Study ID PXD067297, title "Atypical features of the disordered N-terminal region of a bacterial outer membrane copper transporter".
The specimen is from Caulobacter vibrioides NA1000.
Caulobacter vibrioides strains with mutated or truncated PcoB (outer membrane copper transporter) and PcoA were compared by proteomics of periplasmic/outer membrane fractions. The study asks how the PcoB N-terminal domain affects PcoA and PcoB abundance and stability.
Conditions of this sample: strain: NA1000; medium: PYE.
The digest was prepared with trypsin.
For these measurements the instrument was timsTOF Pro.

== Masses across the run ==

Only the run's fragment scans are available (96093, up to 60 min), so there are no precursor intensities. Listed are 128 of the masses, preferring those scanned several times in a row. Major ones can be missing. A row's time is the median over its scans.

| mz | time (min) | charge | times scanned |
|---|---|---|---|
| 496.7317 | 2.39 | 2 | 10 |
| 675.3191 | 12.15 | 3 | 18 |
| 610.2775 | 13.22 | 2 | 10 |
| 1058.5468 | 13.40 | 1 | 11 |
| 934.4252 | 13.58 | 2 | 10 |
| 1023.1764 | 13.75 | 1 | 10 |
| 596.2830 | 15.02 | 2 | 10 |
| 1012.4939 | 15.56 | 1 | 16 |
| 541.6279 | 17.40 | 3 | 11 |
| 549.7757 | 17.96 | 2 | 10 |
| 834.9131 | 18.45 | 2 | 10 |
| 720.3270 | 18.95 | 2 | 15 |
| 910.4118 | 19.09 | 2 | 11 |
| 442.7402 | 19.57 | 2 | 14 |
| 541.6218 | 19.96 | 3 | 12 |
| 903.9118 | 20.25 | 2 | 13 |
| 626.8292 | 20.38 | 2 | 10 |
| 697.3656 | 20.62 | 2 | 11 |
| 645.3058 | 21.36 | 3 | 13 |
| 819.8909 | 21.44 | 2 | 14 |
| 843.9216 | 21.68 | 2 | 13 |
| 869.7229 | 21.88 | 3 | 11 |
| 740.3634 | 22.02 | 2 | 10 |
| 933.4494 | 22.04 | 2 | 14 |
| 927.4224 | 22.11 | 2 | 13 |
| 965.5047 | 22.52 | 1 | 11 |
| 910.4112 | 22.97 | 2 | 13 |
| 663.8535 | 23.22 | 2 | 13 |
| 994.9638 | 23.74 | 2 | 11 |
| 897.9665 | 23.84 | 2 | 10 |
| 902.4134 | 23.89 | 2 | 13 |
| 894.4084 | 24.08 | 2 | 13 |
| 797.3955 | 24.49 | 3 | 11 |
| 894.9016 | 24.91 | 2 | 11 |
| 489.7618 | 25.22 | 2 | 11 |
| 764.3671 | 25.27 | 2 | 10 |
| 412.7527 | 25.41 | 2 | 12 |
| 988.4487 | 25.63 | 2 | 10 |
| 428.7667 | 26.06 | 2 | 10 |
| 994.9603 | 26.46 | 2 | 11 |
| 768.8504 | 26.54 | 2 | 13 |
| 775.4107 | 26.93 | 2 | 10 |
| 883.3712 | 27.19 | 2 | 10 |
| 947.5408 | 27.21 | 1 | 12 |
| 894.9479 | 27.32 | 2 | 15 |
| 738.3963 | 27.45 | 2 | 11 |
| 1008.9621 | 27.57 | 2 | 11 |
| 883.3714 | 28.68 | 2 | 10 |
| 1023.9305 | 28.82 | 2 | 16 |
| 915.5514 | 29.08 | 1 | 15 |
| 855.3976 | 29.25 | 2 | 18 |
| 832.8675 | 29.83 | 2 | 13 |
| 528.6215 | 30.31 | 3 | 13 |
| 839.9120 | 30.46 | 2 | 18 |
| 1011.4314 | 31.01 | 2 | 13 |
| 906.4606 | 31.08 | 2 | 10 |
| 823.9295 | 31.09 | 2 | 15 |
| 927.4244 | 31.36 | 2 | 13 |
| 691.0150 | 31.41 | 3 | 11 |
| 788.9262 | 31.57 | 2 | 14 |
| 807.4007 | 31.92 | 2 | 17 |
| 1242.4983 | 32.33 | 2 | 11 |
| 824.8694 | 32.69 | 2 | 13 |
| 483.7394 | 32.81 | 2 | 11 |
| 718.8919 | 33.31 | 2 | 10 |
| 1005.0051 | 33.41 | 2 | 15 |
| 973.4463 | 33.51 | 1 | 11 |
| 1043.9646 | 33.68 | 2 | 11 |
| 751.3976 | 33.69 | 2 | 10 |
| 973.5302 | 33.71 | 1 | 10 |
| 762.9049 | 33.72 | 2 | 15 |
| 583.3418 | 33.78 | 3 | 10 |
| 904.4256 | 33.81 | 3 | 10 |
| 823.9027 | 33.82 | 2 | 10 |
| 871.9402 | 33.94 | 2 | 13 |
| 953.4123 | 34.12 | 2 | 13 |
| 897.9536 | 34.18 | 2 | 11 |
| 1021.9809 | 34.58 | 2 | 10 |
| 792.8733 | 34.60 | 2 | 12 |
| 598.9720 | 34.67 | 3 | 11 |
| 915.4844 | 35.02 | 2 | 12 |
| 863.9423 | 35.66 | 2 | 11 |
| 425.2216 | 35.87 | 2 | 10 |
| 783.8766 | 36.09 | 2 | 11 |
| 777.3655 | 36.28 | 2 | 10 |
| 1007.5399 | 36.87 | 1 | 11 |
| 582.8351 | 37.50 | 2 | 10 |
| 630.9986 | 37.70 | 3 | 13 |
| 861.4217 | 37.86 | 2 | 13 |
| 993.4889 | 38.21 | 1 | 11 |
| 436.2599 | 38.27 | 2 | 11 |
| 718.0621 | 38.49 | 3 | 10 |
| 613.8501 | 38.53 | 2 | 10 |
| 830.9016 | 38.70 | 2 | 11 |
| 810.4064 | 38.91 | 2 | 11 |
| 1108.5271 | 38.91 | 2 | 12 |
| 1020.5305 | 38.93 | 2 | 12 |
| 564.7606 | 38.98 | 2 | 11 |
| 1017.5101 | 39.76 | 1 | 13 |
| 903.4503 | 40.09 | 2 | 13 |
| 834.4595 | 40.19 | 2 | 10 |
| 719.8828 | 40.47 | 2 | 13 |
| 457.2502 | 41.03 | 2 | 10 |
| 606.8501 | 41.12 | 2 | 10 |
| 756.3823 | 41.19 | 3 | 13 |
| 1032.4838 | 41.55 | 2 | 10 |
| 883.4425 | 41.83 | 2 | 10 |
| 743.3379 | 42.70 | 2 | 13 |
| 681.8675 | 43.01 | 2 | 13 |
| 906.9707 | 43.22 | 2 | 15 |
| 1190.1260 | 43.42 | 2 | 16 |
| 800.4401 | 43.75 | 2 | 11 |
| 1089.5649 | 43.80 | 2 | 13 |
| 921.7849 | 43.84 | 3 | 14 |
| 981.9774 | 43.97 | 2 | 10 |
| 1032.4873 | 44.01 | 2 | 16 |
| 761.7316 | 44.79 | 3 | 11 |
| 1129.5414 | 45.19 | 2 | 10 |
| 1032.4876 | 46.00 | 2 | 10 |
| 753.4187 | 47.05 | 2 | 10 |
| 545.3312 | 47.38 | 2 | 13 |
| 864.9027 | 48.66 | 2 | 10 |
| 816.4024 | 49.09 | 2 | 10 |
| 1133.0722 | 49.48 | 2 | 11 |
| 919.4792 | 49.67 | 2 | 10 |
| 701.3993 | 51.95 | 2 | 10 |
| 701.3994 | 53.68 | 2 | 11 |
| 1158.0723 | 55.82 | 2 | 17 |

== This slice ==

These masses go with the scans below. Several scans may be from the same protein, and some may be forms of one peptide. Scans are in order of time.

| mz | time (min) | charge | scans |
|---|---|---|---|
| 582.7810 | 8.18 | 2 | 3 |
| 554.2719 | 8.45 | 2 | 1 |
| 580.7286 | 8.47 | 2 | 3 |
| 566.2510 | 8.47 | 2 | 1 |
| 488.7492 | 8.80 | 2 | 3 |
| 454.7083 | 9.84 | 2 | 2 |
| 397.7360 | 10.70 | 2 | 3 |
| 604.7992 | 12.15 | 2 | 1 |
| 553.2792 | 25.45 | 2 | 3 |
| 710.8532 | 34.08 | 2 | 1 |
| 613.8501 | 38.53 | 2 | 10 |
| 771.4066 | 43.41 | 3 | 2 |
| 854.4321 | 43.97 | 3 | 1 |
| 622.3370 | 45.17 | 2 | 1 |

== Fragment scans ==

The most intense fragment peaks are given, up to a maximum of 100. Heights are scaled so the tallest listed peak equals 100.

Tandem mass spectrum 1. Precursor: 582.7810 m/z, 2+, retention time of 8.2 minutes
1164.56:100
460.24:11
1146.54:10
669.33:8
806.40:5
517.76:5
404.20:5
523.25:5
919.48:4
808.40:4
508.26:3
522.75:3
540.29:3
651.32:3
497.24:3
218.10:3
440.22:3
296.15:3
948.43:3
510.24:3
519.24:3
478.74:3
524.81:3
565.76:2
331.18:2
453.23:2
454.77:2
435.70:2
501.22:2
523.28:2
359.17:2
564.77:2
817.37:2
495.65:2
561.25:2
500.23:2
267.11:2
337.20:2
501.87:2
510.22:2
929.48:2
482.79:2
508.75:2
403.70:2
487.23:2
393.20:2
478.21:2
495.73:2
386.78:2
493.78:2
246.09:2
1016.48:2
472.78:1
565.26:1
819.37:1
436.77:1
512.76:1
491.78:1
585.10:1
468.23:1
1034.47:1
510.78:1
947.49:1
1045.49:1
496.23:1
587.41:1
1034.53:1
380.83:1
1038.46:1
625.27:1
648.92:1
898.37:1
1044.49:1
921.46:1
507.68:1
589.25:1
Marked peaks: 540.29 y4, 669.33 y5 +E, 806.40 y6 +H, 403.70 y6²⁺, 919.48 y7 +I, 460.24 y7²⁺, 246.09 b2 +MN, 359.17 b3 +I, 496.23 b4 +H, 625.27 b5 +E, 819.37 b6 +H(cam), 651.32 y5-H2O, 1016.48 y8-NH3, 508.26 y8-H2O²⁺, 508.75 y8-NH3²⁺, 501.22 b8-NH3²⁺, 218.10 a2, 331.18 a3, 1164.56 p, 589.25 int HEH(cam)Q
ID: MNIHEH(cam)QAK
Certainty: 90%

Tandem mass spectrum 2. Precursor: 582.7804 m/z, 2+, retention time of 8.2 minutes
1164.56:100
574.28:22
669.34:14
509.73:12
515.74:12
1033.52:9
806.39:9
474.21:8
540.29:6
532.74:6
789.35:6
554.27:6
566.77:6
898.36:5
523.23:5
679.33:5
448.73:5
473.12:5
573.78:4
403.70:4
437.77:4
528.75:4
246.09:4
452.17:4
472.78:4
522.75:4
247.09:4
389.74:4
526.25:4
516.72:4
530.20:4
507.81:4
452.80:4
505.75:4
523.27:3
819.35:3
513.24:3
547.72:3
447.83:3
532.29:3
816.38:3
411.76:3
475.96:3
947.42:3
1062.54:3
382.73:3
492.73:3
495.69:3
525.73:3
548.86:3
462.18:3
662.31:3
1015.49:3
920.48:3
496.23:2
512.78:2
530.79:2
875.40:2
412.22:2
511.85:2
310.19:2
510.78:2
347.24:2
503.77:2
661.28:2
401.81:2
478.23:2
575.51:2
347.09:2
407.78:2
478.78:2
The same precursor as scan 1 and at about the same time. The peaks in common include that scan's b2, b4, b6, y4, y6 and y6²⁺.
Marked peaks: 540.29 y4, 806.39 y6 +HE, 403.70 y6²⁺, 1033.52 y8 +NI, 246.09 b2 +MN, 496.23 b4 +IH, 819.35 b6 +EH(cam), 947.42 b7 +Q, 474.21 b7²⁺, 509.73 b8²⁺ +A, 523.27 y4-NH3, 789.35 y6-NH3, 478.23 b4-H2O, 573.78 p-H2O²⁺, 574.28 p-NH3²⁺, 1164.56 p, 523.23 int EH(cam)QA
ID: MNIHEH(cam)QAK
Certainty: 75%

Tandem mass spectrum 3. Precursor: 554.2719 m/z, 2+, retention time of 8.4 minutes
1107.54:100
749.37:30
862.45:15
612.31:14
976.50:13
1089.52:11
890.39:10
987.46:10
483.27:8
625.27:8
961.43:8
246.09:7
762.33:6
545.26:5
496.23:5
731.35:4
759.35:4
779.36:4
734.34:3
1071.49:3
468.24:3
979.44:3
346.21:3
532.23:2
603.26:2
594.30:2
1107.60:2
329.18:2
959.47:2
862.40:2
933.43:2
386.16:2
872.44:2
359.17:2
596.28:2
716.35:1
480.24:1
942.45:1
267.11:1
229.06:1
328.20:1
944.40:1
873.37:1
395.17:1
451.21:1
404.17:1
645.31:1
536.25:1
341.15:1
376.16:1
Relative to scan 1, the neutral mass is about 57.02 Da lighter. Recurring here: that scan's b2, b3, b4 and b5. Shifted by that mass: scan 1's b6 to 762.33, y4 to 483.27, y5 to 612.31, y6 to 749.37, y7 to 862.45.
Marked peaks: 346.21 y3 +QAK, 483.27 y4 +H, 612.31 y5 +E, 749.37 y6 +H, 862.45 y7 +I, 976.50 y8 +N, 246.09 b2 +MN, 359.17 b3 +I, 496.23 b4 +H, 625.27 b5 +E, 762.33 b6 +H, 890.39 b7 +Q, 961.43 b8 +A, 328.20 y3-H2O, 329.18 y3-NH3, 594.30 y5-H2O, 731.35 y6-H2O, 959.47 y8-NH3, 480.24 y8-NH3²⁺, 229.06 b2-NH3, 873.37 b7-NH3, 944.40 b8-NH3, 468.24 a4, 734.34 a6, 862.40 a7, 933.43 a8, 545.26 p-H2O²⁺, 1107.54 p, 267.11 int HE, 386.16 int HEH-H2O, 395.17 int EHQ, 404.17 int HEH, 532.23 int HEHQ
ID: MNIHEHQAK
Certainty: 99%

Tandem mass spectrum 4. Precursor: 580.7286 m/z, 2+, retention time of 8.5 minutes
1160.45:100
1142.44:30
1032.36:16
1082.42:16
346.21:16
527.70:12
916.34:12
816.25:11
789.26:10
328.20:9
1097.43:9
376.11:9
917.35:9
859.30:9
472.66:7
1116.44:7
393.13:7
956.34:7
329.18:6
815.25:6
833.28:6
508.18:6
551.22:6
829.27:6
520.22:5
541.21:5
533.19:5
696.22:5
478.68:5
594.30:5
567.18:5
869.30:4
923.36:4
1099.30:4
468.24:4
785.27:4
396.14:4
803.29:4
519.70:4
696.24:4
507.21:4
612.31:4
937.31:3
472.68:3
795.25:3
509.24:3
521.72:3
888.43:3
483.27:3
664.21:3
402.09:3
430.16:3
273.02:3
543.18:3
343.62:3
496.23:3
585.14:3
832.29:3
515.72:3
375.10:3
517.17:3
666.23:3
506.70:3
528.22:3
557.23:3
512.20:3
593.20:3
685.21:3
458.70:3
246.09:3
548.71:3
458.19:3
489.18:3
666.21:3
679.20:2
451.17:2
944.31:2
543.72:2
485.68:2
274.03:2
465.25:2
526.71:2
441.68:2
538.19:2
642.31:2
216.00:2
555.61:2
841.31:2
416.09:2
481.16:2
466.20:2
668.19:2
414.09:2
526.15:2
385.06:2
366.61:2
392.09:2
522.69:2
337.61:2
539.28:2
Marked peaks: no ion series assigned
ID: unassigned

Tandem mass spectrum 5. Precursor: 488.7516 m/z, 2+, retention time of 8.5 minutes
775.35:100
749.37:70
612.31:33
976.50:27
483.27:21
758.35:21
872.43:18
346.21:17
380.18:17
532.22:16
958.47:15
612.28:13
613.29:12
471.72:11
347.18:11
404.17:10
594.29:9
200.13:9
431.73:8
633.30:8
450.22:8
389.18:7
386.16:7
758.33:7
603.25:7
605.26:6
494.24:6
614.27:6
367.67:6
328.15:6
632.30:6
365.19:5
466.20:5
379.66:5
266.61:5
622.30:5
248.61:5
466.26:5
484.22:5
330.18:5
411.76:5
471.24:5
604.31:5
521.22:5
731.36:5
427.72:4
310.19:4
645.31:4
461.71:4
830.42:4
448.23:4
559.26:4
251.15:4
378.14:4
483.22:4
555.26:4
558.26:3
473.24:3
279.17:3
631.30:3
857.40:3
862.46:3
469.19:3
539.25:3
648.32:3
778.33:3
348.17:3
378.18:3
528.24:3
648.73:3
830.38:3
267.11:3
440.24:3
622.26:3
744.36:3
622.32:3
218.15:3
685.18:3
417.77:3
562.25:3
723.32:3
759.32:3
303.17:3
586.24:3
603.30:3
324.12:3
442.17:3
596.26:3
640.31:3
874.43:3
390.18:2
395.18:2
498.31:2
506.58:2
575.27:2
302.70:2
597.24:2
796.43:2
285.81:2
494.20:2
Against scan 3, this peptide measures about 131.04 Da lighter. The peaks in common include scan 3's y3, y4, y5, y6 and y7. Moved by the same mass: that scan's b4 to 365.19 (b3 here), b5 to 494.24 (b4 here), b6 to 631.30 (b5 here), b8 to 830.38 (b7 here).
Marked peaks: 218.15 y2 +AK, 346.21 y3 +Q, 483.27 y4 +H, 612.31 y5 +E, 749.37 y6 +H, 862.46 y7 +I, 431.73 y7²⁺, 365.19 b3 +NIH, 494.24 b4 +E, 631.30 b5 +H, 380.18 b6²⁺ +Q, 830.38 b7 +A, 594.29 y5-H2O, 731.36 y6-H2O, 347.18 b3-H2O, 348.17 b3-NH3, 613.29 b5-H2O, 614.27 b5-NH3, 603.30 a5, 976.50 p, 466.20 int EHQA, 532.22 int HEHQ
ID: NIHEHQAK
Certainty: 99%
Probable second peptide in the scan: TVYGDHQR, charge 2, m/z 488.24; its peaks: 440.24 y3, 555.26 y4, 612.28 y5, 775.35 y6

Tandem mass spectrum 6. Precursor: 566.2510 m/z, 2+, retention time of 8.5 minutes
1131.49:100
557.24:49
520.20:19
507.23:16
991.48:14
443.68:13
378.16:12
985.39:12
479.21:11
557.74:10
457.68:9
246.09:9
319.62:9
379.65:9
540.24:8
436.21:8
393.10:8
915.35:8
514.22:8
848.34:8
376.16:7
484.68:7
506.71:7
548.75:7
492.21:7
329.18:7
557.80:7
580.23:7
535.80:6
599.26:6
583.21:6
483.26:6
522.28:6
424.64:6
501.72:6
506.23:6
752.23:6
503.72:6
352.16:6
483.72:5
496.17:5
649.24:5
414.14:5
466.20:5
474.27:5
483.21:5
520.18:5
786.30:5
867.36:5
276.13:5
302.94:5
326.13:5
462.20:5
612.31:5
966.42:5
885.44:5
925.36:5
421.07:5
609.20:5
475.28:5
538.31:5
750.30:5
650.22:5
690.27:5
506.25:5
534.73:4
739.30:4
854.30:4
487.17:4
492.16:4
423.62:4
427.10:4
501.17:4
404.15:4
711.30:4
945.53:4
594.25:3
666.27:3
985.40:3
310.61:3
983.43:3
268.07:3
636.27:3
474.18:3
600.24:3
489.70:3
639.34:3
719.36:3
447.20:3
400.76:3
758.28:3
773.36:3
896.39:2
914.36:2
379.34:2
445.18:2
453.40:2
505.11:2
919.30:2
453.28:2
Compared with scan 3, the neutral mass is about 23.96 Da heavier. The peaks in common include scan 3's b2 and y4. Shifted by that mass: that scan's b5 to 649.24, b6 to 786.30, b7 to 914.36, b8 to 985.39, y5 to 636.27.
Marked peaks: 483.26 y4, 636.27 y5 +E(al), 246.09 b2 +MN, 649.24 b5 +IHE(al), 786.30 b6 +H, 914.36 b7 +Q, 457.68 b7²⁺, 985.39 b8 +A, 329.18 y3-NH3, 378.16 y6-H2O²⁺, 983.43 y8-NH3, 492.21 y8-NH3²⁺, 479.21 b4-NH3, 484.68 b8-NH3²⁺, 557.24 p-H2O²⁺, 557.74 p-NH3²⁺, 1131.49 p, 404.15 int IHE(al)
ID: MNIHEHQAK plus an aluminium ion in place of three protons (+23.958 Da), site not determined
Certainty: 90%

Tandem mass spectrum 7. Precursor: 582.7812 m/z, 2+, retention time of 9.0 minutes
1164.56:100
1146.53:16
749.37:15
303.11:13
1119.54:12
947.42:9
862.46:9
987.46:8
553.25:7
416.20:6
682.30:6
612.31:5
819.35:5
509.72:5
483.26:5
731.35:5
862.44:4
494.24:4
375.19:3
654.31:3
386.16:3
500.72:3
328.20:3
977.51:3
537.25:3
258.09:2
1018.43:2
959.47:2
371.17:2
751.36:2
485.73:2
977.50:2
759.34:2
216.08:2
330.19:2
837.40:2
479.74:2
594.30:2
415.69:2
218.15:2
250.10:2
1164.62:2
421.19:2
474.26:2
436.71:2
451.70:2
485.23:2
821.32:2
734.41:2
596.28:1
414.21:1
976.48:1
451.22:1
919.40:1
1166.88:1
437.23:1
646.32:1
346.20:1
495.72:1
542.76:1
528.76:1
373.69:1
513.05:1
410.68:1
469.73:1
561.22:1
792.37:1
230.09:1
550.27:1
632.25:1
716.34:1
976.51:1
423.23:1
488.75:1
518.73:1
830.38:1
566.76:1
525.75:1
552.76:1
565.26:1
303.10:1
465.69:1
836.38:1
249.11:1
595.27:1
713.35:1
Against scan 3, the neutral mass is about 57.02 Da heavier. Recurring here: that scan's y3, y4, y5, y6, y7 and y8. Shifted by that mass: that scan's b2 to 303.11, b3 to 416.20, b4 to 553.25, b5 to 682.30, b6 to 819.35.
Marked peaks: 218.15 y2 +AK, 346.20 y3 +Q, 483.26 y4 +H, 612.31 y5 +E, 749.37 y6 +H, 375.19 y6²⁺, 862.46 y7 +I, 976.48 y8 +N, 488.75 y8²⁺, 303.11 b2 +(cam)-MN, 416.20 b3 +I, 553.25 b4 +H, 682.30 b5 +E, 819.35 b6 +H, 947.42 b7 +Q, 509.72 b8²⁺ +A, 328.20 y3-H2O, 594.30 y5-H2O, 731.35 y6-H2O, 423.23 y7-NH3²⁺, 959.47 y8-NH3, 479.74 y8-H2O²⁺, 465.69 b7-NH3²⁺, 500.72 b8-H2O²⁺, 654.31 a5, 1164.56 p, 494.24 int NIHE
ID: (cam)-MNIHEHQAK
Certainty: 90%

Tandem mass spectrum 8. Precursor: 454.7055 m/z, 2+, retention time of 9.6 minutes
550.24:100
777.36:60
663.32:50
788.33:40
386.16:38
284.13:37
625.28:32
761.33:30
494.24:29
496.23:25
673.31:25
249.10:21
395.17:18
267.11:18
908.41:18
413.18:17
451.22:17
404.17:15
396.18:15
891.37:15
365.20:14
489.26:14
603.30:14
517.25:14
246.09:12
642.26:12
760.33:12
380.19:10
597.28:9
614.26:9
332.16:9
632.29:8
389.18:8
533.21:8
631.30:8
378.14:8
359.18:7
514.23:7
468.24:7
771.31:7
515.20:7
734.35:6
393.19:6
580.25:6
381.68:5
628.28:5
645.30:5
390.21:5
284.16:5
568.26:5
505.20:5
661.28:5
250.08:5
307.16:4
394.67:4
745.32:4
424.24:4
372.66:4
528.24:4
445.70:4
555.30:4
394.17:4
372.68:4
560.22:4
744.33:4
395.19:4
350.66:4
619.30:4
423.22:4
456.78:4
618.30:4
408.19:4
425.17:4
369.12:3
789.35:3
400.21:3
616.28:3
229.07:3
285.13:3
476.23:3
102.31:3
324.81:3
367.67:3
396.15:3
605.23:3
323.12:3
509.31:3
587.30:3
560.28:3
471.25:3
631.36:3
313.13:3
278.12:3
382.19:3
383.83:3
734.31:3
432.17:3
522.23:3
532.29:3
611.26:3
Relative to scan 3, the neutral mass is about 199.13 Da lighter. Recurring here: that scan's b2, b3, b4 and b5. Moved by the same mass: scan 3's y4 to 284.13 (y2 here), y5 to 413.18 (y3 here), y6 to 550.24 (y4 here), y7 to 663.32 (y5 here), y8 to 777.36 (y6 here).
Marked peaks: 284.13 y2 +HQ, 413.18 y3 +E, 550.24 y4 +H, 663.32 y5 +I, 332.16 y5²⁺, 777.36 y6 +N, 389.18 y6²⁺, 246.09 b2 +MN, 359.18 b3 +I, 496.23 b4 +H, 625.28 b5 +E, 381.68 b6²⁺ +H, 267.11 y2-NH3, 395.17 y3-H2O, 396.15 y3-NH3, 533.21 y4-NH3, 760.33 y6-NH3, 229.07 b2-NH3, 744.33 b6-H2O, 372.66 b6-H2O²⁺, 468.24 a4, 597.28 a5, 445.70 p-H2O²⁺, 908.41 p, 365.20 int NIH, 380.19 int IHE, 494.24 int NIHE, 517.25 int IHEH
ID: MNIHEHQ
Certainty: 99%

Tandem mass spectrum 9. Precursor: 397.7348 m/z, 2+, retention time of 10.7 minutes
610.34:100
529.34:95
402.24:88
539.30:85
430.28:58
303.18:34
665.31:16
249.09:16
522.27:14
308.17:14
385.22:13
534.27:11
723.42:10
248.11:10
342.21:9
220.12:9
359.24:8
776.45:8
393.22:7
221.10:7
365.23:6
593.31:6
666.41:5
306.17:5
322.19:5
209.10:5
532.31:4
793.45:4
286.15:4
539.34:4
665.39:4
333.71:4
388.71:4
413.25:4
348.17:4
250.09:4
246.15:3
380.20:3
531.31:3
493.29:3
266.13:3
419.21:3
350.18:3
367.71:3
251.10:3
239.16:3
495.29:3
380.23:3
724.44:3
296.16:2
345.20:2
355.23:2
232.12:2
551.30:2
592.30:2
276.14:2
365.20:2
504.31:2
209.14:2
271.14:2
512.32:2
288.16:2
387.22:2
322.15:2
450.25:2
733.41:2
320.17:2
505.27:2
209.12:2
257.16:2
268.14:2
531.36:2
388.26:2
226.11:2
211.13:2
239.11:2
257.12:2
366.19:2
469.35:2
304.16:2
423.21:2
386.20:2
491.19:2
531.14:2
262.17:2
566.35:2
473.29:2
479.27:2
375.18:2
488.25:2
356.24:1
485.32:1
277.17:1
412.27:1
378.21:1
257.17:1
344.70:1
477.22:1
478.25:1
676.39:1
Marked peaks: 246.15 y2 +AR, 303.18 y3 +G, 402.24 y4 +V, 539.30 y5 +H, 610.34 y6 +A, 723.42 y7 +L, 393.22 b4, 286.15 y3-NH3, 385.22 y4-NH3, 522.27 y5-NH3, 593.31 y6-NH3, 365.23 a4, 209.10 int AH, 308.17 int AHV, 322.19 int LAH
ID: ALAHVGAR
Certainty: 95%

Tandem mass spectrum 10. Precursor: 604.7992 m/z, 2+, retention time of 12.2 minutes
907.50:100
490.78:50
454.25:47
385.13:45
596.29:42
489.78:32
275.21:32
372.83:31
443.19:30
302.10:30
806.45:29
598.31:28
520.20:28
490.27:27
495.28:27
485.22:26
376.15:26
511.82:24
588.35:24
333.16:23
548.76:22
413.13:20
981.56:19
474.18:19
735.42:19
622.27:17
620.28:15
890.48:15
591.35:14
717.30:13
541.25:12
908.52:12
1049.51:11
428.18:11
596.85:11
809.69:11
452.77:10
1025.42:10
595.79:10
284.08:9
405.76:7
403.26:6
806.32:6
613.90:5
Marked peaks: 275.21 y2 +KK, 403.26 y3 +Q, 588.35 y5 +NA, 735.42 y6 +F, 806.45 y7 +A, 907.50 y8 +T, 454.25 y8²⁺, 302.10 b3 +DDA, 474.18 b5 +TA, 806.32 b8 +FNA, 890.48 y8-NH3, 385.13 b4-H2O, 717.30 b7-H2O, 595.79 p-H2O²⁺, 596.29 p-NH3²⁺, 333.16 int AFN
ID: DDATAFNAQKK
Certainty: 99%

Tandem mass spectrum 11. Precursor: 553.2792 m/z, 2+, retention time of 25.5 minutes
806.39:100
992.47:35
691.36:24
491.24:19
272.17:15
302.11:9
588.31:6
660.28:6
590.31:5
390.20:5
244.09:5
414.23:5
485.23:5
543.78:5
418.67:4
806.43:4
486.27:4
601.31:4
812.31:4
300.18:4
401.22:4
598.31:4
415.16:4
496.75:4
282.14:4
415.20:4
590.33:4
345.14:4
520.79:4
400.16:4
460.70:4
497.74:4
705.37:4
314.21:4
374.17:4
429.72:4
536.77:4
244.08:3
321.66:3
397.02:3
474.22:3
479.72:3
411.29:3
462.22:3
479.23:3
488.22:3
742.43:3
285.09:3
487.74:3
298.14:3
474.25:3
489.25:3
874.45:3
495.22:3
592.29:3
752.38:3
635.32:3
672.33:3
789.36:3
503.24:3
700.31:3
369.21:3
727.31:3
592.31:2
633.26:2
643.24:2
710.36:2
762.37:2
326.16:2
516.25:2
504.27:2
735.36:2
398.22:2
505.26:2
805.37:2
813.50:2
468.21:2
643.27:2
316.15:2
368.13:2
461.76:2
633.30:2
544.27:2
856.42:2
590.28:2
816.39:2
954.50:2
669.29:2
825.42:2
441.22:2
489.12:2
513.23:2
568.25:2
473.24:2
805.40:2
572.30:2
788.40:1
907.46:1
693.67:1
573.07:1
Marked peaks: 390.20 y3 +NEK, 491.24 y4 +T, 590.31 y5 +V, 691.36 y6 +T, 806.39 y7 +D, 992.47 y8 +W, 496.75 y8²⁺, 300.18 b2 +LW, 415.20 b3 +D, 516.25 b4 +T, 473.24 y4-H2O, 474.22 y4-NH3, 572.30 y5-H2O, 789.36 y7-NH3, 487.74 y8-H2O²⁺, 488.22 y8-NH3²⁺, 272.17 a2, 544.27 p-H2O²⁺, 244.09 int NE, 302.11 int WD, 316.15 int DTV, 345.14 int TNE
ID: LWDTVTNEK
Certainty: 99%

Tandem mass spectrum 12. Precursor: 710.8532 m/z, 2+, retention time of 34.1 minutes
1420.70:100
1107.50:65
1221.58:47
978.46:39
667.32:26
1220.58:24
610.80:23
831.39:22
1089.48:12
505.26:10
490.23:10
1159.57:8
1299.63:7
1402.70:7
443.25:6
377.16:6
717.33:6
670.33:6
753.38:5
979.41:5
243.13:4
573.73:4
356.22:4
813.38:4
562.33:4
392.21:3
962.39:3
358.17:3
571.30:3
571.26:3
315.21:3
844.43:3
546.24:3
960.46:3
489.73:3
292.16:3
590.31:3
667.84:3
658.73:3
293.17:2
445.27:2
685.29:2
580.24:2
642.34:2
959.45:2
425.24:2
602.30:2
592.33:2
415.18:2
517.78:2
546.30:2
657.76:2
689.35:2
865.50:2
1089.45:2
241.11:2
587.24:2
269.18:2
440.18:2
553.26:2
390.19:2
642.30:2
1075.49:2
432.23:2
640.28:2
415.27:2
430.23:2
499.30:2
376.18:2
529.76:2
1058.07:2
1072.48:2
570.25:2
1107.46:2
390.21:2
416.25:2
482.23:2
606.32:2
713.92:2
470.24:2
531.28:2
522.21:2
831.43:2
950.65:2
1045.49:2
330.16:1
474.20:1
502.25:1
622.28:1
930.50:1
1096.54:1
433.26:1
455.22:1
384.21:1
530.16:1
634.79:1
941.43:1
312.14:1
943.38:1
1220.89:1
Marked peaks: 377.16 y3 +DDK, 505.26 y4 +K, 831.39 y6 +YY, 978.46 y7 +F, 489.73 y7²⁺, 1107.50 y8 +E, 1220.58 y9 +I, 610.80 y9²⁺, 443.25 b4, 753.38 b6 +FY, 1159.57 b9 +YKD, 813.38 y6-H2O, 1089.48 y8-H2O, 425.24 b4-H2O, 1420.70 p, 356.22 int IIE, 390.21 int IEF, 440.18 int EFY, 455.22 int YYK, 474.20 int FYY, 553.26 int IEFY, 570.25 int YYKD, 602.30 int FYYK
ID: SIIEFYYKDDK
Certainty: 99%

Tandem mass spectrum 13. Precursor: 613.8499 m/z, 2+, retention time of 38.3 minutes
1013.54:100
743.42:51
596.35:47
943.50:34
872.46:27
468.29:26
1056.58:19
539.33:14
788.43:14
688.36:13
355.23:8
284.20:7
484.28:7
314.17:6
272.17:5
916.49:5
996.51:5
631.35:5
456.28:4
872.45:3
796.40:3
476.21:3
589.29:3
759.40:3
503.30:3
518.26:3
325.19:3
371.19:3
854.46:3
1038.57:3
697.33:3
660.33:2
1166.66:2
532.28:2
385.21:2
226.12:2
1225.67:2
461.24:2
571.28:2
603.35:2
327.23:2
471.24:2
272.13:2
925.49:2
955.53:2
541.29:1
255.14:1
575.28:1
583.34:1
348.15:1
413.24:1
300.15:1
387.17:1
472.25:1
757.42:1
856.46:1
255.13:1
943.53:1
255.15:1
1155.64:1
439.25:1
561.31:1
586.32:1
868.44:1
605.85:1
Marked peaks: 272.17 y2 +PR, 468.29 y4 +PV, 539.33 y5 +A, 596.35 y6 +G, 743.42 y7 +F, 872.46 y8 +E, 943.50 y9 +A, 472.25 y9²⁺, 1056.58 y10 +L, 1155.64 y11 +V, 284.20 b3 +AVL, 355.23 b4 +A, 484.28 b5 +E, 631.35 b6 +F, 688.36 b7 +G, 759.40 b8 +A, 856.46 b9 +P, 955.53 b10 +V, 255.15 y2-NH3, 854.46 y8-H2O, 925.49 y9-H2O, 1038.57 y10-H2O, 456.28 a5, 603.35 a6, 226.12 int GAP, 314.17 int LAE, 325.19 int GAPV, 348.15 int AEF, 413.24 int VLAE, 461.24 int LAEF
ID: AVLAEFGAPVPR
Certainty: 99%
Probable second peptide in the scan: VIPQVGEWVAK, charge 2, m/z 613.35; its peaks: 503.30 y4, 788.43 y7, 916.49 y8, 1013.54 y9

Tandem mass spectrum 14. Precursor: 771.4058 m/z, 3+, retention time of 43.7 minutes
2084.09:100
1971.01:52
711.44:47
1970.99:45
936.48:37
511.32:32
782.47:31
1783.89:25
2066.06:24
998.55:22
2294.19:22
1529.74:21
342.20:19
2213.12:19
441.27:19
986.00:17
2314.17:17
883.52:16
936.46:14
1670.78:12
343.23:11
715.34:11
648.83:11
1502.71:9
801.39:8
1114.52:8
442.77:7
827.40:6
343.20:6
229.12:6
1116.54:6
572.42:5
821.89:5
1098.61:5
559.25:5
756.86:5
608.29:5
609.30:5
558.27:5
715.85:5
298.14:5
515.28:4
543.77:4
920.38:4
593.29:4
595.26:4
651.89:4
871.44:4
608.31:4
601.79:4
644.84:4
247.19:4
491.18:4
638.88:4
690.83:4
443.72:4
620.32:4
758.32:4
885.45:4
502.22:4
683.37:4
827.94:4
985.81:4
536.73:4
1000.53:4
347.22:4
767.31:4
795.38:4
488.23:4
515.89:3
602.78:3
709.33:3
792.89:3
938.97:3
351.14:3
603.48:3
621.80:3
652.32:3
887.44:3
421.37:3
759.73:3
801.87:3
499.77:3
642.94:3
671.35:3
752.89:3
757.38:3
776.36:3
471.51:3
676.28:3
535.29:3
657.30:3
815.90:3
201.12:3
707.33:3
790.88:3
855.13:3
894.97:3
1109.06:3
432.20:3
Marked peaks: 343.23 y3 +PVK, 511.32 y5 +PA, 711.44 y7 +SL, 782.47 y8 +A, 883.52 y9 +T, 998.55 y10 +D, 499.77 y10²⁺, 936.46 y18²⁺, 1971.01 y19 +V, 986.00 y19²⁺, 2084.09 y20 +I, 2213.12 y21 +E, 229.12 b2 +VE, 342.20 b3 +I, 441.27 b4 +V, 1114.52 b10, 608.29 b11²⁺ +T, 715.34 b13²⁺ +VD, 801.39 b15²⁺ +TA, 347.22 y7-H2O²⁺, 2066.06 y20-H2O, 648.83 b12-H2O²⁺, 756.86 b14-H2O²⁺, 792.89 b15-NH3²⁺, 1670.78 b16-H2O, 1783.89 b17-H2O, 201.12 a2
ID: VEIVSMNHGFTVDTASLPAPVK
Certainty: 99%

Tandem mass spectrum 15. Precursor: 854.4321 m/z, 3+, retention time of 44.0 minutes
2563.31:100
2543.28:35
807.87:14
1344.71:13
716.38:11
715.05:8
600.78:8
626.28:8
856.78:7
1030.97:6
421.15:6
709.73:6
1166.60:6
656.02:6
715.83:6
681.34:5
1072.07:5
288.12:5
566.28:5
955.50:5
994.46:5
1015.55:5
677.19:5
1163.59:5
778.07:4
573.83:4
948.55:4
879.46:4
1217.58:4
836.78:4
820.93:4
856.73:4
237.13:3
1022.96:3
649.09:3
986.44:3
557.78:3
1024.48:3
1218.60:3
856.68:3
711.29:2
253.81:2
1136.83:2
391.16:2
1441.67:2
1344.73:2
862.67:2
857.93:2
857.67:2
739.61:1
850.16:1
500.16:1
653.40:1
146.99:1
Marked peaks: 1344.71 y13, 716.38 y14²⁺ +S, 1072.07 y21²⁺, 288.12 b3 +ETG, 1217.58 b12, 807.87 b16²⁺, 1030.97 b20²⁺, 986.44 b19-H2O²⁺
ID: ETGMPHGVIAHSPDGQFDLAALVAK
Certainty: 90%

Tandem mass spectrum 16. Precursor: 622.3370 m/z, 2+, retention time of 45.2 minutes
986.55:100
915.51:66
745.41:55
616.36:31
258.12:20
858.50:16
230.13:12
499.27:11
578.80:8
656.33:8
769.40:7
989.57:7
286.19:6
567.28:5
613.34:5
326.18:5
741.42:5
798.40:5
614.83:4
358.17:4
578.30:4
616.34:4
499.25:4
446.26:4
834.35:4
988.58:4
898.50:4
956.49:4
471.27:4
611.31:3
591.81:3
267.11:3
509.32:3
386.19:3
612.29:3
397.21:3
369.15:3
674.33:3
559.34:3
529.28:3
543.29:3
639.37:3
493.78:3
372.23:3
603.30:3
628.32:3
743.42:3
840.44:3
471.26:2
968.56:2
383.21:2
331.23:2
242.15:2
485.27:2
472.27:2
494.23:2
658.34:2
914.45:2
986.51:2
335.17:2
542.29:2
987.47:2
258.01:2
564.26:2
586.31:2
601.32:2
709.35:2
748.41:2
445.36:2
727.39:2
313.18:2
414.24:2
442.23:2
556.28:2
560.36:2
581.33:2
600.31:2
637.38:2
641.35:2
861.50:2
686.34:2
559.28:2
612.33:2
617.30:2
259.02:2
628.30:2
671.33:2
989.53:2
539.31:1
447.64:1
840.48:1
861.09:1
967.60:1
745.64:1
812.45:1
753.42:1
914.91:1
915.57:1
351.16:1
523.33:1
Marked peaks: 331.23 y3 +LAK, 446.26 y4 +D, 559.34 y5 +L, 616.36 y6 +G, 745.41 y7 +E, 858.50 y8 +L, 915.51 y9 +G, 986.55 y10 +A, 493.78 y10²⁺, 258.12 b2 +AW, 386.19 b4 +AG, 499.27 b5 +L, 628.30 b6 +E, 798.40 b8 +GL, 727.39 y7-H2O, 840.48 y8-H2O, 898.50 y9-NH3, 968.56 y10-H2O, 485.27 y10-NH3²⁺, 578.30 y11-NH3²⁺, 230.13 a2, 471.27 a5, 600.31 a6, 613.34 p-H2O²⁺, 242.15 int AGL
ID: AWAGLEGLDLAK
Certainty: 99%

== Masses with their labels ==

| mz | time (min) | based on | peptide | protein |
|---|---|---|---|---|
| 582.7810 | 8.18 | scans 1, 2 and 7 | (cam)-MNIHEHQAK | sucC |
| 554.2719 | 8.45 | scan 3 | MNIHEHQAK | sucC |
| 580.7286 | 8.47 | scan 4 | unknown | - |
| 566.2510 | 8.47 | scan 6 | MNIHEHQAK, carrying an aluminium ion in place of three protons (+23.958 Da) at an undetermined site | sucC |
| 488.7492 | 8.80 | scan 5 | NIHEHQAK | sucC |
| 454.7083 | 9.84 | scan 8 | MNIHEHQ | sucC |
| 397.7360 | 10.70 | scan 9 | ALAHVGAR | carA |
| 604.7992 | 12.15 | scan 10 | DDATAFNAQKK | purC1 |
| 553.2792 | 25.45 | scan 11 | LWDTVTNEK | purC1 |
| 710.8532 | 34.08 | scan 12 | SIIEFYYKDDK | purC1 |
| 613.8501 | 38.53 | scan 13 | AVLAEFGAPVPR | sucC |
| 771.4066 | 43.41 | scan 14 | VEIVSMNHGFTVDTASLPAPVK | carA |
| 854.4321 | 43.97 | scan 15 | ETGMPHGVIAHSPDGQFDLAALVAK | carA |
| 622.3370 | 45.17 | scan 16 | AWAGLEGLDLAK | carA |

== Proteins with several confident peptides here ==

- Scans 1, 3, 5, 6, 7, 8 and 13: 4 peptides of Succinate--CoA ligase [ADP-forming] subunit beta (sucC, B8GYZ1). These scans cover residues 1-21 of its 399 residues. Scan 2 may belong here too.
- Scans 9, 14, 15 and 16: 4 peptides of Carbamoyl phosphate synthase small chain (carA, Q9A4J7). These scans cover residues 134-158, 161-172, 217-224 and 315-336 of its 388 residues.
- Scans 10, 11 and 12: 3 peptides of Phosphoribosylaminoimidazole-succinocarboxamide synthase 1 (purC1, Q9A5F9). These scans cover residues 31-41, 117-127 and 205-213 of its 252 residues.